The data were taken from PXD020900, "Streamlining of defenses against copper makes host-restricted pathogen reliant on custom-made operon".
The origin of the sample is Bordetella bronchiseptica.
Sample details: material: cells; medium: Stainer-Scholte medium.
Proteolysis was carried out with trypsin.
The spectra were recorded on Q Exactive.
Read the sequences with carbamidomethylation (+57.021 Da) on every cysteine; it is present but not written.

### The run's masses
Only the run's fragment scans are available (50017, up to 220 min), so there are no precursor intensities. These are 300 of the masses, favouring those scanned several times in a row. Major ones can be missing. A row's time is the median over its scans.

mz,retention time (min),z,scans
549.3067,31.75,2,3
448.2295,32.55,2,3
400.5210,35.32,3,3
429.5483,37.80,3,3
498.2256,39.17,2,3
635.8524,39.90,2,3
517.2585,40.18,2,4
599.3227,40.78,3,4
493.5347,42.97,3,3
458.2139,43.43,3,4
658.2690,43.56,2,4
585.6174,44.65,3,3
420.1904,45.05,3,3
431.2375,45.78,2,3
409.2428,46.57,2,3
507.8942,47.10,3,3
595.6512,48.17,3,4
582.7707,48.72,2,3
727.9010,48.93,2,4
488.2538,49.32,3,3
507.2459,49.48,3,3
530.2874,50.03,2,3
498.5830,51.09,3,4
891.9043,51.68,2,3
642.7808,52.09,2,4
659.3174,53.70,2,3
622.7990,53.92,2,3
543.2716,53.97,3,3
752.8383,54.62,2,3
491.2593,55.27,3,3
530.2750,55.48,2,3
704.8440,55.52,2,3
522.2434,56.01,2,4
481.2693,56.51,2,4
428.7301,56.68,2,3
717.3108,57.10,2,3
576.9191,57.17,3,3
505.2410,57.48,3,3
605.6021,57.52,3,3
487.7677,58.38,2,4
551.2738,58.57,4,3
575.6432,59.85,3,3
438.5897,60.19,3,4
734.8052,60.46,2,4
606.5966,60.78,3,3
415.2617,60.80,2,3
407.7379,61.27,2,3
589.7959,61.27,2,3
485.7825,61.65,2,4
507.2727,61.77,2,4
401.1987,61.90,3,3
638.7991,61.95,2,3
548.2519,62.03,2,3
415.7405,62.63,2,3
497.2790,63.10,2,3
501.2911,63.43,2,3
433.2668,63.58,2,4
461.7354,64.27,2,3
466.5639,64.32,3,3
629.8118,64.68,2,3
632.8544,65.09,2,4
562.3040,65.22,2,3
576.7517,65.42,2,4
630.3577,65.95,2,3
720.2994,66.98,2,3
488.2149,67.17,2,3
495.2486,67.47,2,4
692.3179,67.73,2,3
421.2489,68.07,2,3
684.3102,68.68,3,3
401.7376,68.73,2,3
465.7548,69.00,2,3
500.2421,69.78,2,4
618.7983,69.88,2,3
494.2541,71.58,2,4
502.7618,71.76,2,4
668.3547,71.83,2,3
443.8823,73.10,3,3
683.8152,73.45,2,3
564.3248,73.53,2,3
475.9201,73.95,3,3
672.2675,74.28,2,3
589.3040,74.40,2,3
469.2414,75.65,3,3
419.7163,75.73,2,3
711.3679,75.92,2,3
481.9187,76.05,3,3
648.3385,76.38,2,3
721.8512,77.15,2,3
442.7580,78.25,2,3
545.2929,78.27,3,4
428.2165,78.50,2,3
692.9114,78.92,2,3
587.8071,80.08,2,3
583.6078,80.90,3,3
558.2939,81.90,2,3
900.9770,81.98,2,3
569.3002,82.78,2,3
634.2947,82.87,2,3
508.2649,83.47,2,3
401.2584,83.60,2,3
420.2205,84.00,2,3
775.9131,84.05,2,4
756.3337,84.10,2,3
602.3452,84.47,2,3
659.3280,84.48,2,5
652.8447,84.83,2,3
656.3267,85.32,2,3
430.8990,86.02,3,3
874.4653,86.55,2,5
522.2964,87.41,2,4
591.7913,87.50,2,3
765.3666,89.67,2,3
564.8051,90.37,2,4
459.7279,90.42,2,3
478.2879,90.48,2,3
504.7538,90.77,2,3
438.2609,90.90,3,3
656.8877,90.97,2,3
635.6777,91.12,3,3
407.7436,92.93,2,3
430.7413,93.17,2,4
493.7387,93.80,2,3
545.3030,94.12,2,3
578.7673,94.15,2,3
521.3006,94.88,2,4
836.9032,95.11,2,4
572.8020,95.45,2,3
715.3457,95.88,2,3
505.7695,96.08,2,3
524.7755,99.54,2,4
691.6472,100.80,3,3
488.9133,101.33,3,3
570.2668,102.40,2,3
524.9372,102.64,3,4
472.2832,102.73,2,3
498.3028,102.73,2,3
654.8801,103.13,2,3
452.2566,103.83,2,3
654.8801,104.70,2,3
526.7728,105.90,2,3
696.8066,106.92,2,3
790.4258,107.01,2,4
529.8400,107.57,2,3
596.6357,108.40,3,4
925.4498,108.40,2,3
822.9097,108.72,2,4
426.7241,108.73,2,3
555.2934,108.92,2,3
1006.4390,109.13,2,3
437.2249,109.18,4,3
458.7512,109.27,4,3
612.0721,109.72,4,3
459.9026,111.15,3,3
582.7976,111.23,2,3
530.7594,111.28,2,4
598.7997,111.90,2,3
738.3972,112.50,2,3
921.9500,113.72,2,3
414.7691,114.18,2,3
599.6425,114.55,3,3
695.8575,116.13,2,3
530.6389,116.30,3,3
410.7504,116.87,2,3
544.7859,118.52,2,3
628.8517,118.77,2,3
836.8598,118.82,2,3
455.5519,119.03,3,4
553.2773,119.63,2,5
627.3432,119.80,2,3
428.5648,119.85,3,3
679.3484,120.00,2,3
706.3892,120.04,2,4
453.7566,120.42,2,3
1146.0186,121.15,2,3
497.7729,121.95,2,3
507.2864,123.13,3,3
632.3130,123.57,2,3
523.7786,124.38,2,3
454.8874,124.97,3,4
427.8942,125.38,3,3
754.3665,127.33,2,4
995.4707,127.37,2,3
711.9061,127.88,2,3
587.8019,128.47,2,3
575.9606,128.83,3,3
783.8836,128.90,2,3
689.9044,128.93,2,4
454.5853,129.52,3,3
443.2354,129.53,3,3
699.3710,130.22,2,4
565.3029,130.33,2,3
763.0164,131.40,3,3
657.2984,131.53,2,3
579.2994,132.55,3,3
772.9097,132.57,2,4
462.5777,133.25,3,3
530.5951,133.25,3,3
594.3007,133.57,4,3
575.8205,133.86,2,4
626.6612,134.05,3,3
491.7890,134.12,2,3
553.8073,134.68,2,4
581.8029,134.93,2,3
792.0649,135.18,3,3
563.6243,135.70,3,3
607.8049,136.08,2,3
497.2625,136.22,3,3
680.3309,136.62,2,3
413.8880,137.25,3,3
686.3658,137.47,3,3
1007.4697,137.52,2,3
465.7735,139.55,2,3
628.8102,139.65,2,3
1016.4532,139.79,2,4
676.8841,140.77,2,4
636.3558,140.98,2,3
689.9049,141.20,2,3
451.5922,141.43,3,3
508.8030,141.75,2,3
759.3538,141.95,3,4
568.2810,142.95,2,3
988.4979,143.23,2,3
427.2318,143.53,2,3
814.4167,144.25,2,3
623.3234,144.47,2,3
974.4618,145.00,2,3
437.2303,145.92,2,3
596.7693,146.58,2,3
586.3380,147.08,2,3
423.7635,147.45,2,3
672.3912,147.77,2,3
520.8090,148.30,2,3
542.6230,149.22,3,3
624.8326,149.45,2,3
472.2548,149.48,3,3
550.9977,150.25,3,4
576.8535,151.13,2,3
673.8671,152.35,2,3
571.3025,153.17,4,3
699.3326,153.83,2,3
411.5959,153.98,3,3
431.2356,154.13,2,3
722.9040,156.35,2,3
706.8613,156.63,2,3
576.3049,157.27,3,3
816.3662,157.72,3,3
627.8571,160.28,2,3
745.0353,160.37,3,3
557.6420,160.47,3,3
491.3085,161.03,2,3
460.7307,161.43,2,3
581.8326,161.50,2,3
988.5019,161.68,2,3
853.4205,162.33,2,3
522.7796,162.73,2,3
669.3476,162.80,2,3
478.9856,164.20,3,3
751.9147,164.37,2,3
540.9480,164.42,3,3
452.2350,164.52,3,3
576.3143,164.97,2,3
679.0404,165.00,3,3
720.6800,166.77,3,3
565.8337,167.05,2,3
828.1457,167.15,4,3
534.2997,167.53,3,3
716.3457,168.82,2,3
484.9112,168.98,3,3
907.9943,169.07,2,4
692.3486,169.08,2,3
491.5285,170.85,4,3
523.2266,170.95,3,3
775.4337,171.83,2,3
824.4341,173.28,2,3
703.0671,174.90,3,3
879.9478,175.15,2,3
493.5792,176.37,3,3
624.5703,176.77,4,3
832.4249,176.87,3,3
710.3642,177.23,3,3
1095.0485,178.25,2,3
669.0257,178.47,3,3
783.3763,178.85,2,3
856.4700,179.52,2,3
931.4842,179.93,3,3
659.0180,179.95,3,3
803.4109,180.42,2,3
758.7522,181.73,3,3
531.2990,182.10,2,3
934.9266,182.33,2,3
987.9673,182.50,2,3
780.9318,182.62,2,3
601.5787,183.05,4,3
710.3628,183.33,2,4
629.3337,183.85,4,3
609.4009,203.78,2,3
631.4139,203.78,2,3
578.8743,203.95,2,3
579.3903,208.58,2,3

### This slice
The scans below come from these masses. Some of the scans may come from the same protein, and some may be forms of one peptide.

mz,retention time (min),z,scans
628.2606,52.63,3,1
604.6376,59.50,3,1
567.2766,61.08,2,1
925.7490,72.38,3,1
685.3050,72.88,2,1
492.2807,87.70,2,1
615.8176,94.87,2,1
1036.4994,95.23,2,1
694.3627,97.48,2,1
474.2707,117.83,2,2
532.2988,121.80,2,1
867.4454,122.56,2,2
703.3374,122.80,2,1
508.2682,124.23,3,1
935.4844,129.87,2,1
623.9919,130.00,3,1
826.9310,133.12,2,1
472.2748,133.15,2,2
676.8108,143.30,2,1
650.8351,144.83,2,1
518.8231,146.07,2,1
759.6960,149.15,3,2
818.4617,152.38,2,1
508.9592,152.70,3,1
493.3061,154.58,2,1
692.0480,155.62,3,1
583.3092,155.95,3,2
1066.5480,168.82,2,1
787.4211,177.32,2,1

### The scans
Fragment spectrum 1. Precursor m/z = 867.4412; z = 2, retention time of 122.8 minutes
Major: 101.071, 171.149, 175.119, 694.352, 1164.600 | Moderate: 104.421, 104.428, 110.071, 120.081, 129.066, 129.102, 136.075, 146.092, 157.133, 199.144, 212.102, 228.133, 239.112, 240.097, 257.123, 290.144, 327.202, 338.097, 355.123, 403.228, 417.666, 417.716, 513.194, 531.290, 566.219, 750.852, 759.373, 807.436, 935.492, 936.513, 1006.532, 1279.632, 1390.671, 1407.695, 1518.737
Fragment assignments:
mz,ion
175.119,y1
290.144,y2
403.228,y3
531.290,y4
694.352,y5
807.436,y6
935.492,y7
1006.532,y8
1164.600,y10
1279.632,y11
1407.695,y12
199.144,b2
327.202,b3
1390.671,y12-NH3
759.373,y13-H2O 2+
171.149,a2
228.133,internal VQ
257.123,internal QQ
101.071,imm(Q)
136.075,imm(Y)
Leading candidate: VVQQDGTAQIYQIDR [almost certain, 99%]
Source protein: Exopolyphosphatase (ppx, A0ABR4R7N0)

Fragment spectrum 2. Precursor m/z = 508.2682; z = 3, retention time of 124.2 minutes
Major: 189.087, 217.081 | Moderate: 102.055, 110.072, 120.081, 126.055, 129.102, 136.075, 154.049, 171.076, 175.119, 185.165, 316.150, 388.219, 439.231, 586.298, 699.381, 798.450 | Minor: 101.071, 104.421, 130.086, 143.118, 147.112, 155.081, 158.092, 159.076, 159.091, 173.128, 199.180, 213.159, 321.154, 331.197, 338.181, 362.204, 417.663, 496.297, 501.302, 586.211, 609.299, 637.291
Fragment assignments:
mz,ion
175.119,y1
586.298,y9 2+
439.231,b4
158.092,y1-NH3
101.071,imm(Q)
110.072,imm(H)
Leading candidate: TLHSIPM(ox)HMQRR [less likely, 20%] or TLHSIPMHM(ox)QRR [less likely, 15%]
Source protein: ABC transporter, substrate-binding protein, family 5 (L490_0771, A0ABR4RGK3), if the peptide is right
Probably mixed in: RYTSEIGVIIGPSK/3 at m/z 507.29, with y1 147.112, y3 331.197, y4 388.219, y5 501.302, b5 637.291

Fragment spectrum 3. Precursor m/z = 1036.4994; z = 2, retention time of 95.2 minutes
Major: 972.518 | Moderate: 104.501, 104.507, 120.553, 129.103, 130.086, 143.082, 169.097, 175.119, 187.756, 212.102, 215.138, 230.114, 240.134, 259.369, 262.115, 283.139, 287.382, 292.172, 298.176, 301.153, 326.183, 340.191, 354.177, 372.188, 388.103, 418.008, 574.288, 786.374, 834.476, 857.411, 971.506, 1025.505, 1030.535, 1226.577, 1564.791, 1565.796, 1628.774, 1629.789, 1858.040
Fragment assignments:
mz,ion
175.119,y1
786.374,y7
857.411,y8
1628.774,y16
143.082,b2
301.153,b4
372.188,b5
1226.577,y12-CH4SO
283.139,b4-H2O
354.177,b5-H2O
212.102,internal AAS-H2O
230.114,internal AAS
240.134,internal AAP
1629.789,y16 iso1
Leading candidate: AAASAAPAAVSM(ox)QAAPDAEQAR at M+1 [highly likely, 90%]
Source protein: Transglycosylase SLT domain protein (L490_5060, A0ABR4RGJ9)

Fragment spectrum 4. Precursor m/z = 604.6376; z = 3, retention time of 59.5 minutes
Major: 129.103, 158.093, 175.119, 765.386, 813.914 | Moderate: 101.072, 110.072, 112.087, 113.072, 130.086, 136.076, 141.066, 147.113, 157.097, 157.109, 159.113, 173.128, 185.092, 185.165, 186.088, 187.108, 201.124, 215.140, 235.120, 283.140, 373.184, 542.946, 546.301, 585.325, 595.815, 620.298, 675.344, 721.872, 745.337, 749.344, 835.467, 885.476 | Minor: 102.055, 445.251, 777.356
Fragment assignments:
mz,ion
175.119,y1
445.251,y4
546.301,y5
675.344,y6
885.476,y8
585.325,y10 2+
721.872,y13 2+
765.386,y14 2+
813.914,y15 2+
542.946,y15 3+
186.088,b2
283.140,b3
157.109,y1-H2O
158.093,a2
157.097,internal PS-CO
185.092,internal PS
373.184,internal TDR
101.072,imm(Q)
102.055,imm(E)
112.087,imm(R-NH3)
Leading candidate: NAPSGTDRQPLETAAQR [almost certain, 99%]
Source protein: ResB-like protein (L490_4919, A0ABR4RF31)

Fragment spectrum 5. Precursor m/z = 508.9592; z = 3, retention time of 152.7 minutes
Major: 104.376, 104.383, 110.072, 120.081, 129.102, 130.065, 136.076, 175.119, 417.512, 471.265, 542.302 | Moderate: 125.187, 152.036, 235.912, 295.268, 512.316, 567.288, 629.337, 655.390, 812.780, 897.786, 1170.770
Fragment assignments:
mz,ion
175.119,y1
471.265,y4
542.302,y5
655.390,y6
629.337,b5
120.081,b2-H2O 2+
Leading candidate: KQWSVLGALAPQAR [highly likely, 90%]
Source protein: Transglycosylase SLT domain protein (L490_5060, A0ABR4RGJ9)

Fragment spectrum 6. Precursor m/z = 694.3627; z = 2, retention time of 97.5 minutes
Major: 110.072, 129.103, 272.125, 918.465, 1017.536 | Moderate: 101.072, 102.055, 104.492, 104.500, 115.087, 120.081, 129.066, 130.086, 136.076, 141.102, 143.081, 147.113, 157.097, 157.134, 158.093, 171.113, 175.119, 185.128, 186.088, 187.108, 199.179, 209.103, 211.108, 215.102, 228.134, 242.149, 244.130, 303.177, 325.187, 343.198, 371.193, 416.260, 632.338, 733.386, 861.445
Fragment assignments:
mz,ion
175.119,y1
303.177,y3
416.260,y4
632.338,y6
733.386,y7
861.445,y8
918.465,y9
1017.536,y10
215.102,b2
272.125,b3
371.193,b4
158.093,y1-NH3
187.108,a2
244.130,a3
343.198,a4
129.066,internal GA
129.103,internal GV-CO
157.097,internal GV
171.113,internal IG
186.088,internal GQ
242.149,internal IGA
101.072,imm(Q)
102.055,imm(E)
Leading candidate: VDGVVGQTSEIGAR [almost certain, 99%]
Source protein: ResB-like protein (L490_4919, A0ABR4RF31)

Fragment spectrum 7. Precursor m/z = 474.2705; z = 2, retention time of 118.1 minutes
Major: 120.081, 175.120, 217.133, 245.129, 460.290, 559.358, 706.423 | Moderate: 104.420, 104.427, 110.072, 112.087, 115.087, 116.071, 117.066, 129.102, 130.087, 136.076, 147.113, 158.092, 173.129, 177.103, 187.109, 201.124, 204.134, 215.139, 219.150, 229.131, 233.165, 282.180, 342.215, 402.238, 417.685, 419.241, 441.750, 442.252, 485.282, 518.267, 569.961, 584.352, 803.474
Fragment assignments:
mz,ion
175.120,y1
460.290,y4
559.358,y5
706.423,y6
803.474,y7
402.238,y7 2+
158.092,y1-NH3
229.131,y2-NH3
342.215,y3-NH3
117.066,a2
173.129,internal VT-CO
201.124,internal VT
215.139,internal TL
217.133,internal PF-CO
245.129,internal PF
112.087,imm(R-NH3)
120.081,imm(F)
Leading candidate: GSPFVTLAR [almost certain, 99%]
Source protein: DNA-3-methyladenine glycosylase II (L490_1509, A0ABR4RAG0)

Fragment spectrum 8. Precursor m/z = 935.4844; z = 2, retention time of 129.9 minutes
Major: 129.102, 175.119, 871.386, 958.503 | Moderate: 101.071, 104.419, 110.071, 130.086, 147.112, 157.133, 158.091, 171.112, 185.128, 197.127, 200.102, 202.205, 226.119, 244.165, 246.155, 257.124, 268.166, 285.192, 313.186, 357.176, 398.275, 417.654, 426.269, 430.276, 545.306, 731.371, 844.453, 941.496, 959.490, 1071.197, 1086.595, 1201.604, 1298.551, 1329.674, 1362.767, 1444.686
Fragment assignments:
mz,ion
175.119,y1
246.155,y2
430.276,y4
545.306,y5
731.371,y7
844.453,y8
958.503,y9
1086.595,y10
1201.604,y11
1329.674,y12
1444.686,y13
185.128,b2
313.186,b4
426.269,b5
158.091,y1-NH3
157.133,a2
285.192,a4
398.275,a5
171.112,internal GL
200.102,internal AAG
357.176,internal LDQ
101.071,imm(Q)
Leading candidate: LAAGLDQDKNLGEDALAR [almost certain, 99%]
Source protein: Exopolyphosphatase (ppx, A0ABR4R7N0)

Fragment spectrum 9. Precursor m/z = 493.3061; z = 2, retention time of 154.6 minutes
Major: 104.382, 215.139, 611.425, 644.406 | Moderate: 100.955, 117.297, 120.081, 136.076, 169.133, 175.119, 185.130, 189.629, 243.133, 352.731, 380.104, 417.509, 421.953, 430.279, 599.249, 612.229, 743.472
Fragment assignments:
mz,ion
175.119,y1
430.279,y4
644.406,y6
743.472,y7
243.133,b2
215.139,a2
Leading candidate: ELVTLALAR [almost certain, 99%]
Source protein: Transglycosylase SLT domain protein (L490_5060, A0ABR4RGJ9)

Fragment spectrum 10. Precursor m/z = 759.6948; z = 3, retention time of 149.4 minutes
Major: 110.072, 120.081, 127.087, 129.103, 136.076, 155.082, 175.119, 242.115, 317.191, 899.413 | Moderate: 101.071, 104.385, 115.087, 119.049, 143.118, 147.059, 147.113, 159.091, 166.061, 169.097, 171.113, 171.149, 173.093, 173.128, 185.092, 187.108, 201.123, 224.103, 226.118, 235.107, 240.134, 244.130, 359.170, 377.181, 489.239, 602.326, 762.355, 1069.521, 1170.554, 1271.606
Fragment assignments: none
Leading candidate: none found

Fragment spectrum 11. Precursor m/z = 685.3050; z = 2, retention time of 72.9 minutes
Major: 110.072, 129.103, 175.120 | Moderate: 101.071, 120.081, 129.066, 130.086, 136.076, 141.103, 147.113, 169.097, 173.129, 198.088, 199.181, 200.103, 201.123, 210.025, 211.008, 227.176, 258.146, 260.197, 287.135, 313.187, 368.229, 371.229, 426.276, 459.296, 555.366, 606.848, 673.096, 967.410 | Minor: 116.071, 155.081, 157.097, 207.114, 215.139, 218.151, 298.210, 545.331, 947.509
Fragment assignments: none
Leading candidate: no peptide assigned

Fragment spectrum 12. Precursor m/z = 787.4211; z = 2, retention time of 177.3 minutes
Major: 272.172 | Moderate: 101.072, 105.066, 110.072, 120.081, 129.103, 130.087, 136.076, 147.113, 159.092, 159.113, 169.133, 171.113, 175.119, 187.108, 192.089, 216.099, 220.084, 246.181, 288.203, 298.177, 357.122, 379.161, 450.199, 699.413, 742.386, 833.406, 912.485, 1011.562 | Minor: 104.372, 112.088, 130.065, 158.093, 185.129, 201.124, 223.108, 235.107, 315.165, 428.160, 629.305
Fragment assignments:
mz,ion
175.119,y1
272.172,y2
629.305,y5
742.386,y6
912.485,y8
1011.562,y9
216.099,b2
379.161,b3
450.199,b4
158.093,y1-NH3
171.113,internal VA
185.129,internal AL
235.107,internal YA
101.072,imm(Q)
112.088,imm(R-NH3)
136.076,imm(Y)
Leading candidate: SQYALVAVLNQDPR [almost certain, 99%]
Source protein: Transglycosylase SLT domain protein (L490_5060, A0ABR4RGJ9)

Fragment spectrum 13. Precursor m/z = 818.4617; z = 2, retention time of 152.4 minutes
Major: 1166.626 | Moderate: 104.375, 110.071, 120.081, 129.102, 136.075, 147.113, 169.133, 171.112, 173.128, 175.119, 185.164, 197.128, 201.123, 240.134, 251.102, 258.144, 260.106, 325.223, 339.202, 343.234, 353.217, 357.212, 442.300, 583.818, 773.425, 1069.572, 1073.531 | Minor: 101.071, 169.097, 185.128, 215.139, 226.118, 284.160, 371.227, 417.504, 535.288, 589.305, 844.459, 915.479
Fragment assignments:
mz,ion
175.119,y1
589.305,y5
773.425,y7
844.459,y8
1069.572,y10
535.288,y10 2+
1166.626,y11
583.818,y11 2+
171.112,b2
258.144,b3
371.227,b4
240.134,b3-H2O
353.217,b4-H2O
343.234,a4
169.133,internal VP-CO
173.128,internal SI-CO
185.128,internal AL
197.128,internal VP
201.123,internal SI
226.118,internal PQ
357.212,internal GSIV
101.071,imm(Q)
Leading candidate: LGSIVPPQAALATNQR [almost certain, 99%]
Source protein: Transglycosylase SLT domain protein (L490_5060, A0ABR4RGJ9)

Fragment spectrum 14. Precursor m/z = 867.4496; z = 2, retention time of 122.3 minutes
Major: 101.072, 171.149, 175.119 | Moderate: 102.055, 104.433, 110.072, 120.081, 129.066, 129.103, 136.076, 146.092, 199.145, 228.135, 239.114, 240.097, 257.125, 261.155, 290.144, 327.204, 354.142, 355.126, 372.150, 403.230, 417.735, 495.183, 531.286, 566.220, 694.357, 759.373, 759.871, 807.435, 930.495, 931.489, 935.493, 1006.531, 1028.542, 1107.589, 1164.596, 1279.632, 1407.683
The same precursor as scan 1. The peaks in common include that scan's y4, y5, y6, y7, y8, y10, y11 and y12.
Fragment assignments:
mz,ion
175.119,y1
290.144,y2
403.230,y3
531.286,y4
694.357,y5
807.435,y6
935.493,y7
1006.531,y8
1107.589,y9
1164.596,y10
1279.632,y11
1407.683,y12
199.145,b2
327.204,b3
759.373,y13-H2O 2+
759.871,y13-NH3 2+
171.149,a2
228.135,internal VQ
257.125,internal QQ
372.150,internal QQD
101.072,imm(Q)
136.076,imm(Y)
Leading candidate: VVQQDGTAQIYQIDR [highly likely, 90%]
Source protein: Exopolyphosphatase (ppx, A0ABR4R7N0)

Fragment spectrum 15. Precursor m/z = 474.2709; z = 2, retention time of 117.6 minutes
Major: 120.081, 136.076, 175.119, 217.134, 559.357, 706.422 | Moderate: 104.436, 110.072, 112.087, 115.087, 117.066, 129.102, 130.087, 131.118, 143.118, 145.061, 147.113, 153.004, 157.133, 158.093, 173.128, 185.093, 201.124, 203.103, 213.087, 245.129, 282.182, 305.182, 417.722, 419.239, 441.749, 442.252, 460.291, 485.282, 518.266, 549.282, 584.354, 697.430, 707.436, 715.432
The same precursor as scan 7. Shared peaks include that scan's y1, y4, y5 and y6.
Fragment assignments:
mz,ion
175.119,y1
460.291,y4
559.357,y5
706.422,y6
145.061,b2
158.093,y1-NH3
117.066,a2
112.087,imm(R-NH3)
120.081,imm(F)
Leading candidate: GSPFVTLAR [almost certain, 99%]
Source protein: DNA-3-methyladenine glycosylase II (L490_1509, A0ABR4RAG0)

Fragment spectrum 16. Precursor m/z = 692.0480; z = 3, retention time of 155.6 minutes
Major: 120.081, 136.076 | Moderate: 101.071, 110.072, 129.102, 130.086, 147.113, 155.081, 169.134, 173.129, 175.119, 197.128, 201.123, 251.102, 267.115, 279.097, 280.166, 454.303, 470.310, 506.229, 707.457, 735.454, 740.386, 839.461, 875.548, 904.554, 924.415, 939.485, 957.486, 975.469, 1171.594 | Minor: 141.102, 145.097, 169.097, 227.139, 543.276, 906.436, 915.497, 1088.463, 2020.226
Fragment assignments:
mz,ion
175.119,y1
280.166,y5 2+
975.469,y9
1171.594,y11
470.310,b4
735.454,b7
707.457,a7
Leading candidate: RITVPPAPAPVTDAEIAEAR [highly likely, 90%]
Source protein: Transglycosylase SLT domain protein (L490_5060, A0ABR4RGJ9)

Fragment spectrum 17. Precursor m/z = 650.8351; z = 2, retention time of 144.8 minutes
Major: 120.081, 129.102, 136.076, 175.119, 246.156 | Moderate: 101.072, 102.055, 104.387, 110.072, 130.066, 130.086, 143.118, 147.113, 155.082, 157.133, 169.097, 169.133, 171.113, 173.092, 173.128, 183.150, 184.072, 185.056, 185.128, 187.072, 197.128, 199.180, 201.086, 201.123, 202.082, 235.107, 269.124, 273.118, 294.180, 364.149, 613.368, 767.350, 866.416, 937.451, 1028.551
Fragment assignments:
mz,ion
175.119,y1
613.368,y5
1028.551,y9
202.082,b2
273.118,b3
184.072,b2-H2O
185.056,b2-NH3
767.350,b8-H2O
269.124,internal PGN
120.081,imm(F)
Leading candidate: NSAPGNFPLIDR [highly likely, 90%]
Source protein: UDP-N-acetylglucosamine 1-carboxyvinyltransferase (L490_1336, A0ABR4R7E2)

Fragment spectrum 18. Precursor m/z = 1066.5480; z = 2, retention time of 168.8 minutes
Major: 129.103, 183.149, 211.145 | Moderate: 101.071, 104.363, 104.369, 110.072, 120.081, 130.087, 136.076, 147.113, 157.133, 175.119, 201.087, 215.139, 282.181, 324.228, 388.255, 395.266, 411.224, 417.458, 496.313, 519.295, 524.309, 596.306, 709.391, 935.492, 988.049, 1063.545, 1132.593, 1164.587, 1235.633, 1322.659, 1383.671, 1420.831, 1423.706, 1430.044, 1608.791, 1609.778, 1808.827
Fragment assignments:
mz,ion
147.113,y1
388.255,y4
519.295,y5
935.492,y9
1063.545,y10
1164.587,y11
1235.633,y12
1322.659,y13
1423.706,y14
1608.791,y16
211.145,b2
324.228,b3
395.266,b4
524.309,b5
709.391,b7
129.103,y1-H2O
130.087,y1-NH3
183.149,a2
496.313,a5
201.087,internal AE
282.181,internal PIA
411.224,internal PIAE
596.306,internal PIAEGQ
101.071,imm(Q)
Leading candidate: LPIAEGQTSATQSETVMGALK [almost certain, 99%]
Source protein: Protein-export membrane protein SecF (secF, A0ABR4R9M4)

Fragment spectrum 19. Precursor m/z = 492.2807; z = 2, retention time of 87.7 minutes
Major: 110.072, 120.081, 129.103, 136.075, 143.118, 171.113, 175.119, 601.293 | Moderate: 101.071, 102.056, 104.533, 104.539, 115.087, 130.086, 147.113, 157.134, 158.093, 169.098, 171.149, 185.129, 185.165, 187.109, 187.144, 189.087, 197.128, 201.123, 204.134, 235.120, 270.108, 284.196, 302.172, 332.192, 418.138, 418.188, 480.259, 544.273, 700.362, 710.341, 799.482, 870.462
Fragment assignments: none
Leading candidate: unidentified

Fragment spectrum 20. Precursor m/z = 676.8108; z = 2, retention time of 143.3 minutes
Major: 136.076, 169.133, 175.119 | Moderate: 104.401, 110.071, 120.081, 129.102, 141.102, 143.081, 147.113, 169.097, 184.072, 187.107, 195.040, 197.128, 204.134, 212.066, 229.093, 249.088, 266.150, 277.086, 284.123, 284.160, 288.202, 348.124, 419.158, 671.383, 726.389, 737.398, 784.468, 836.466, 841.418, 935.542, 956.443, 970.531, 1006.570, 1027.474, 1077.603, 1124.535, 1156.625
Fragment assignments:
mz,ion
175.119,y1
288.202,y2
726.389,y5
841.418,y6
956.443,y7
1027.474,y8
1124.535,y9
229.093,b2
212.066,b2-NH3
284.123,internal PAD
120.081,imm(F)
136.076,imm(Y)
Leading candidate: NNPADDFQYLR [highly likely, 90%]
Source protein: ResB-like protein (L490_4919, A0ABR4RF31)
Probably mixed in: M(ox)EAAVVSGIAFSR/2 at m/z 677.34, with b2 277.086, b3 348.124, b4 419.158, y8 836.466, y10 1006.570, y11 1077.603

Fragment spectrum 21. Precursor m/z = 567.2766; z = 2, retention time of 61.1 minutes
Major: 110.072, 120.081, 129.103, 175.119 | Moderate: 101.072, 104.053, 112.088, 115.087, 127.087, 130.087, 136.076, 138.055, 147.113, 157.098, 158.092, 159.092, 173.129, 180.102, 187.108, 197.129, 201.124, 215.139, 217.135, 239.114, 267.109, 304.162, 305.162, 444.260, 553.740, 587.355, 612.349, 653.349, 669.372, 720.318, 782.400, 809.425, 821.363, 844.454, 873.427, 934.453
Fragment assignments:
mz,ion
147.113,y1
267.109,b2
129.103,y1-H2O
130.087,y1-NH3
239.114,a2
101.072,imm(Q)
104.053,imm(M)
110.072,imm(H)
120.081,imm(F)
Leading candidate: HESVQQFMK [highly likely, 90%]
Source protein: Exopolyphosphatase (ppx, A0ABR4R7N0)

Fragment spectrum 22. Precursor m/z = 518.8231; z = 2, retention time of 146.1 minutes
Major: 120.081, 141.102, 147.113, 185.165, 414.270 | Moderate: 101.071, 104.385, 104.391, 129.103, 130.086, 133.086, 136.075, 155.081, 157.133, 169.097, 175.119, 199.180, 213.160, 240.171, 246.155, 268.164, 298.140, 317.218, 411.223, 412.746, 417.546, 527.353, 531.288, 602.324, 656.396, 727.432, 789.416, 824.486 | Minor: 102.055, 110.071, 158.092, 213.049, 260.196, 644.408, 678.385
Fragment assignments:
mz,ion
147.113,y1
260.196,y2
317.218,y3
414.270,y4
527.353,y5
656.396,y6
727.432,y7
824.486,y8
412.746,y8 2+
213.160,b2
129.103,y1-H2O
130.086,y1-NH3
185.165,a2
141.102,internal PA-CO
155.081,internal PG
169.097,internal PA
268.164,internal LPG
298.140,internal PAE
411.223,internal IPAE
102.055,imm(E)
Leading candidate: VIPAELPGIK [almost certain, 99%]
Source protein: Exopolyphosphatase (ppx, A0ABR4R7N0)

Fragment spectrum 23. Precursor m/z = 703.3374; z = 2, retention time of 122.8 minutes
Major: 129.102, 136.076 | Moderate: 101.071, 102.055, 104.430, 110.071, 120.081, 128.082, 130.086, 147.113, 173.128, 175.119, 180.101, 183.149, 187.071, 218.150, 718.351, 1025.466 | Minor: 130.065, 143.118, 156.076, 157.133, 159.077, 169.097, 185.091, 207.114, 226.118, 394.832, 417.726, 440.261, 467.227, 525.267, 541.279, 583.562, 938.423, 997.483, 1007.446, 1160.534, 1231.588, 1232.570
Fragment assignments: none
Leading candidate: no confident match

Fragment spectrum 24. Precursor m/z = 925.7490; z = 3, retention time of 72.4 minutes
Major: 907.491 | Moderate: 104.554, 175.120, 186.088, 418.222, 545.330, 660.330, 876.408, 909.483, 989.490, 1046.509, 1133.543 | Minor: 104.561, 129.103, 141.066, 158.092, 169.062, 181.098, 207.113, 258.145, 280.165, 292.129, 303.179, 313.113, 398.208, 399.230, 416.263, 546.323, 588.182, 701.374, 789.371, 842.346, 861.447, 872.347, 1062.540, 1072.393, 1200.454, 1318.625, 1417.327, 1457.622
Fragment assignments: none
Leading candidate: not identified

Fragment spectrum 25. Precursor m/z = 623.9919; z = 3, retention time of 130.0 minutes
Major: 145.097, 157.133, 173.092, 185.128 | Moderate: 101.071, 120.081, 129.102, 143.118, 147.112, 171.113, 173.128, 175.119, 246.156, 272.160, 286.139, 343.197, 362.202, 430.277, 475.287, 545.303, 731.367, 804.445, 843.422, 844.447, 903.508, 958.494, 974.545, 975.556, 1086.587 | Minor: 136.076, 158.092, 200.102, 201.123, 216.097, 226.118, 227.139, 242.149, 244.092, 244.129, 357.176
Same neutral mass as scan 8, in a different charge state and at about the same time. Recurring here: that scan's y1, y2, y4, y5, y7, y8, y9 and y10.
Fragment assignments:
mz,ion
175.119,y1
246.156,y2
430.277,y4
545.303,y5
731.367,y7
844.447,y8
958.494,y9
1086.587,y10
843.422,y16 2+
185.128,b2
158.092,y1-NH3
157.133,a2
200.102,internal AAG
242.149,internal AGL
286.139,internal GLD
357.176,internal LDQ
101.071,imm(Q)
Leading candidate: LAAGLDQDKNLGEDALAR [almost certain, 99%]
Source protein: Exopolyphosphatase (ppx, A0ABR4R7N0)
Probably mixed in: TAVAVDTIISQK/2 at m/z 623.35, with y1 147.112, b2 173.092, b3 272.160, b4 343.197, y3 362.202, y4 475.287, y7 804.445, y8 903.508, y9 974.545

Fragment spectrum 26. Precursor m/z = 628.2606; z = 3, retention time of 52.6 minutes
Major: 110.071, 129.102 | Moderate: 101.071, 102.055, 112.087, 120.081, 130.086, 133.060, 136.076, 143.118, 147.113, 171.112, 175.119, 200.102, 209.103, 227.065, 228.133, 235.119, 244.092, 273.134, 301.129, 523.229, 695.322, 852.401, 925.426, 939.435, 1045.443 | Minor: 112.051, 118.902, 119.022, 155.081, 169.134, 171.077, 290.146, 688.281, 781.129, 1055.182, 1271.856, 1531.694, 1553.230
Fragment assignments: none
Leading candidate: not identified

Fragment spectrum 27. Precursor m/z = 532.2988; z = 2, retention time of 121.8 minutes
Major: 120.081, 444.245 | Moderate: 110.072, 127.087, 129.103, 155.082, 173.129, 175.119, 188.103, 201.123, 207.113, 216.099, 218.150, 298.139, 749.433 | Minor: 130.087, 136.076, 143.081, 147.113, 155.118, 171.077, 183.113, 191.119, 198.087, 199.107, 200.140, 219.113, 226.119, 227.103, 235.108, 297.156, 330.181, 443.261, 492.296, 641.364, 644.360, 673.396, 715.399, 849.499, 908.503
Fragment assignments:
mz,ion
147.113,y1
218.150,y2
444.245,y4
644.360,y6
715.399,y7
201.123,b2
129.103,y1-H2O
130.087,y1-NH3
200.140,y2-H2O
183.113,b2-H2O
330.181,b3-H2O
173.129,a2
191.119,internal FA-CO
199.107,internal PE-CO
207.113,internal SF-CO
219.113,internal FA
227.103,internal PE
235.108,internal SF
298.139,internal PEA
120.081,imm(F)
Leading candidate: LSFATVPEAK at M+1 [highly likely, 90%]
Source protein: Aminotransferase, class I/II (L490_4954, A0ABR4RG70)

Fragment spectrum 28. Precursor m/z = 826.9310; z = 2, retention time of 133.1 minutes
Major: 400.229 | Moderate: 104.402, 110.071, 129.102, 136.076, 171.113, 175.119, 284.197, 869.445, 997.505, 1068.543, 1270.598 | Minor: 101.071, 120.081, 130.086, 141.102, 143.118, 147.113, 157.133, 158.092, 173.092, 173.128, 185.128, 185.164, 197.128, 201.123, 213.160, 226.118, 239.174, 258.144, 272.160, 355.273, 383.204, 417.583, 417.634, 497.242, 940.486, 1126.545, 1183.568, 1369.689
Fragment assignments:
mz,ion
175.119,y1
400.229,y4
869.445,y9
940.486,y10
997.505,y11
1068.543,y12
1183.568,y13
1270.598,y14
171.113,b2
284.197,b3
158.092,y1-NH3
383.204,y4-NH3
497.242,y5-H2O
143.118,a2
157.133,internal AL-CO
185.128,internal AL
185.164,internal LV-CO
213.160,internal LV
226.118,internal GAP
258.144,internal AVS
Leading candidate: VALVSDAGAPAVSDPGAR [almost certain, 99%]
Source protein: Ribosomal RNA small subunit methyltransferase I (rsmI, A0ABR4RMI2)

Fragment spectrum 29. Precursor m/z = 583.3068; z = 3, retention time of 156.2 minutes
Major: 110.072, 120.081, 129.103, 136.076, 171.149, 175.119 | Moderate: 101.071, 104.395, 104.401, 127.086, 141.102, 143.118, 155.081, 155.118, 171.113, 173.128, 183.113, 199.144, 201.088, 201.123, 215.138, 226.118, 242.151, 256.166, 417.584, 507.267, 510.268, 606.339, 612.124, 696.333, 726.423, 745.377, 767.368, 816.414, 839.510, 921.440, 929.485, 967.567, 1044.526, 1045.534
Fragment assignments:
mz,ion
175.119,y1
507.267,y4
745.377,y6
816.414,y7
929.485,y8
1044.526,y9
183.113,b2-NH3
101.071,imm(Q)
110.072,imm(H)
120.081,imm(F)
136.076,imm(Y)
1045.534,y9 iso1
Leading candidate: KAEYLVDLATHFGQR [highly likely, 90%]
Source protein: DNA-3-methyladenine glycosylase II (L490_1509, A0ABR4RAG0)

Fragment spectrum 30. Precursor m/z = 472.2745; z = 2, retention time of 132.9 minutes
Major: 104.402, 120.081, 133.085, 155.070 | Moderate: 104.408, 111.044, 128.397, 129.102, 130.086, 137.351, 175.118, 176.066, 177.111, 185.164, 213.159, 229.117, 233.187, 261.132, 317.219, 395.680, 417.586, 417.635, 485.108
Fragment assignments: none
Leading candidate: no peptide assigned

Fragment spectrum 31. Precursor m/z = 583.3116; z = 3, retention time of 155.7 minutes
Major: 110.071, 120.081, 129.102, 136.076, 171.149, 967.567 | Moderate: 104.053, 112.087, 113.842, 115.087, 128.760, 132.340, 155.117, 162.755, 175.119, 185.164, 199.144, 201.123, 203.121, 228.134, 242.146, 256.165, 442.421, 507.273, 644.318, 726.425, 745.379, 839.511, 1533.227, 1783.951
The same precursor as scan 29. Recurring here: that scan's y1, y4 and y6.
Fragment assignments:
mz,ion
175.119,y1
507.273,y4
644.318,y5
745.379,y6
110.071,imm(H)
112.087,imm(R-NH3)
120.081,imm(F)
136.076,imm(Y)
Leading candidate: KAEYLVDLATHFGQR [highly likely, 85%]
Source protein: DNA-3-methyladenine glycosylase II (L490_1509, A0ABR4RAG0)

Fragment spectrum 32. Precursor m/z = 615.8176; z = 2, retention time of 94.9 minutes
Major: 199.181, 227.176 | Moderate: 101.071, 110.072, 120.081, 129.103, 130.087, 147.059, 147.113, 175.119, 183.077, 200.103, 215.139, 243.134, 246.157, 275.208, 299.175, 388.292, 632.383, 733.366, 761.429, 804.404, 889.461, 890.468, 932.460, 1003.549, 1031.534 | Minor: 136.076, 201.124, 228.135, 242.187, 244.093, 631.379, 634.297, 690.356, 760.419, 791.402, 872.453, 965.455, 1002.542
Fragment assignments:
mz,ion
175.119,y1
246.157,y2
634.297,y5
733.366,y6
804.404,y7
932.460,y8
1031.534,y9
200.103,b2
299.175,b3
183.077,b2-NH3
101.071,imm(Q)
Leading candidate: AQVQAVLCDAR [almost certain, 99%]
Source protein: Benzoate-CoA ligase family (L490_4235, A0ABR4RIQ5)
Probably mixed in: LLIEEGADIKK/2 at m/z 614.86, with y1 147.113, b2 227.176, y2 275.208, y3 388.292, y6 631.379, y7 760.419, y8 889.461, y9 1002.542

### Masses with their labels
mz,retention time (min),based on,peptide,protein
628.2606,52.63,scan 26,unknown,-
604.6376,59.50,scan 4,NAPSGTDRQPLETAAQR,ResB-like protein (A0ABR4RF31)
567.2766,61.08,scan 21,HESVQQFMK,ppx
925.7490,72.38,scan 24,unknown,-
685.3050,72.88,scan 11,unknown,-
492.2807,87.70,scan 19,unknown,-
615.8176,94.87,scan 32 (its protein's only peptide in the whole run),AQVQAVLCDAR,Benzoate-CoA ligase family (A0ABR4RIQ5) (rests on one peptide)
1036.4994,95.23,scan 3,AAASAAPAAVSM(ox)QAAPDAEQAR at M+1,Transglycosylase SLT domain protein (A0ABR4RGJ9)
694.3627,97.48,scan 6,VDGVVGQTSEIGAR,ResB-like protein (A0ABR4RF31)
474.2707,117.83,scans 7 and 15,GSPFVTLAR,DNA-3-methyladenine glycosylase II (A0ABR4RAG0)
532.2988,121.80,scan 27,LSFATVPEAK at M+1,"Aminotransferase, class I/II (A0ABR4RG70)"
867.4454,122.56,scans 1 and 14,VVQQDGTAQIYQIDR,ppx
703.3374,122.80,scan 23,unknown,-
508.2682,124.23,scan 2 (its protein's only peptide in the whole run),TLHSIPM(ox)HMQRR (only a guess),"ABC transporter, substrate-binding protein, family 5 (A0ABR4RGK3), if the peptide is right (rests on one peptide)"
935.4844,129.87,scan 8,LAAGLDQDKNLGEDALAR,ppx
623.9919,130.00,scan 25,LAAGLDQDKNLGEDALAR,ppx
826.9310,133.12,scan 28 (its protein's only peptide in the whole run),VALVSDAGAPAVSDPGAR,rsmI (rests on one peptide)
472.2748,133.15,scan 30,unknown,-
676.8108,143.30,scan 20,NNPADDFQYLR,ResB-like protein (A0ABR4RF31)
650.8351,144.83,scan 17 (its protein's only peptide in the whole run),NSAPGNFPLIDR,UDP-N-acetylglucosamine 1-carboxyvinyltransferase (A0ABR4R7E2) (rests on one peptide)
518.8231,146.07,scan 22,VIPAELPGIK,ppx
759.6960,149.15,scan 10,unknown,-
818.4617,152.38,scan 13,LGSIVPPQAALATNQR,Transglycosylase SLT domain protein (A0ABR4RGJ9)
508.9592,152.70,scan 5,KQWSVLGALAPQAR,Transglycosylase SLT domain protein (A0ABR4RGJ9)
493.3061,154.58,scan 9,ELVTLALAR,Transglycosylase SLT domain protein (A0ABR4RGJ9)
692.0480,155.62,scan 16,RITVPPAPAPVTDAEIAEAR,Transglycosylase SLT domain protein (A0ABR4RGJ9)
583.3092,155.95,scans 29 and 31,KAEYLVDLATHFGQR,DNA-3-methyladenine glycosylase II (A0ABR4RAG0)
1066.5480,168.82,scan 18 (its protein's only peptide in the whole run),LPIAEGQTSATQSETVMGALK,secF (rests on one peptide)
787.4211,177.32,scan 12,SQYALVAVLNQDPR,Transglycosylase SLT domain protein (A0ABR4RGJ9)

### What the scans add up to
- Scans 1, 8, 14, 21, 22 and 25: 4 peptides of Exopolyphosphatase (ppx, A0ABR4R7N0). These scans cover residues 22-36, 43-60, 252-261 and 313-321 of its 497 residues.
- Scans 3, 5, 9, 12, 13 and 16: 6 peptides of Transglycosylase SLT domain protein (L490_5060, A0ABR4RGJ9). These scans cover residues 53-74, 109-122, 303-311, 342-355, 450-469 and 701-716 of its 716 residues.
- Scans 4, 6 and 20: 3 peptides of ResB-like protein (L490_4919, A0ABR4RF31). These scans cover residues 346-359, 455-465 and 501-517 of its 698 residues.
- Scans 7, 15, 29 and 31: 2 peptides of DNA-3-methyladenine glycosylase II (L490_1509, A0ABR4RAG0). These scans cover residues 44-52 and 101-115 of its 214 residues.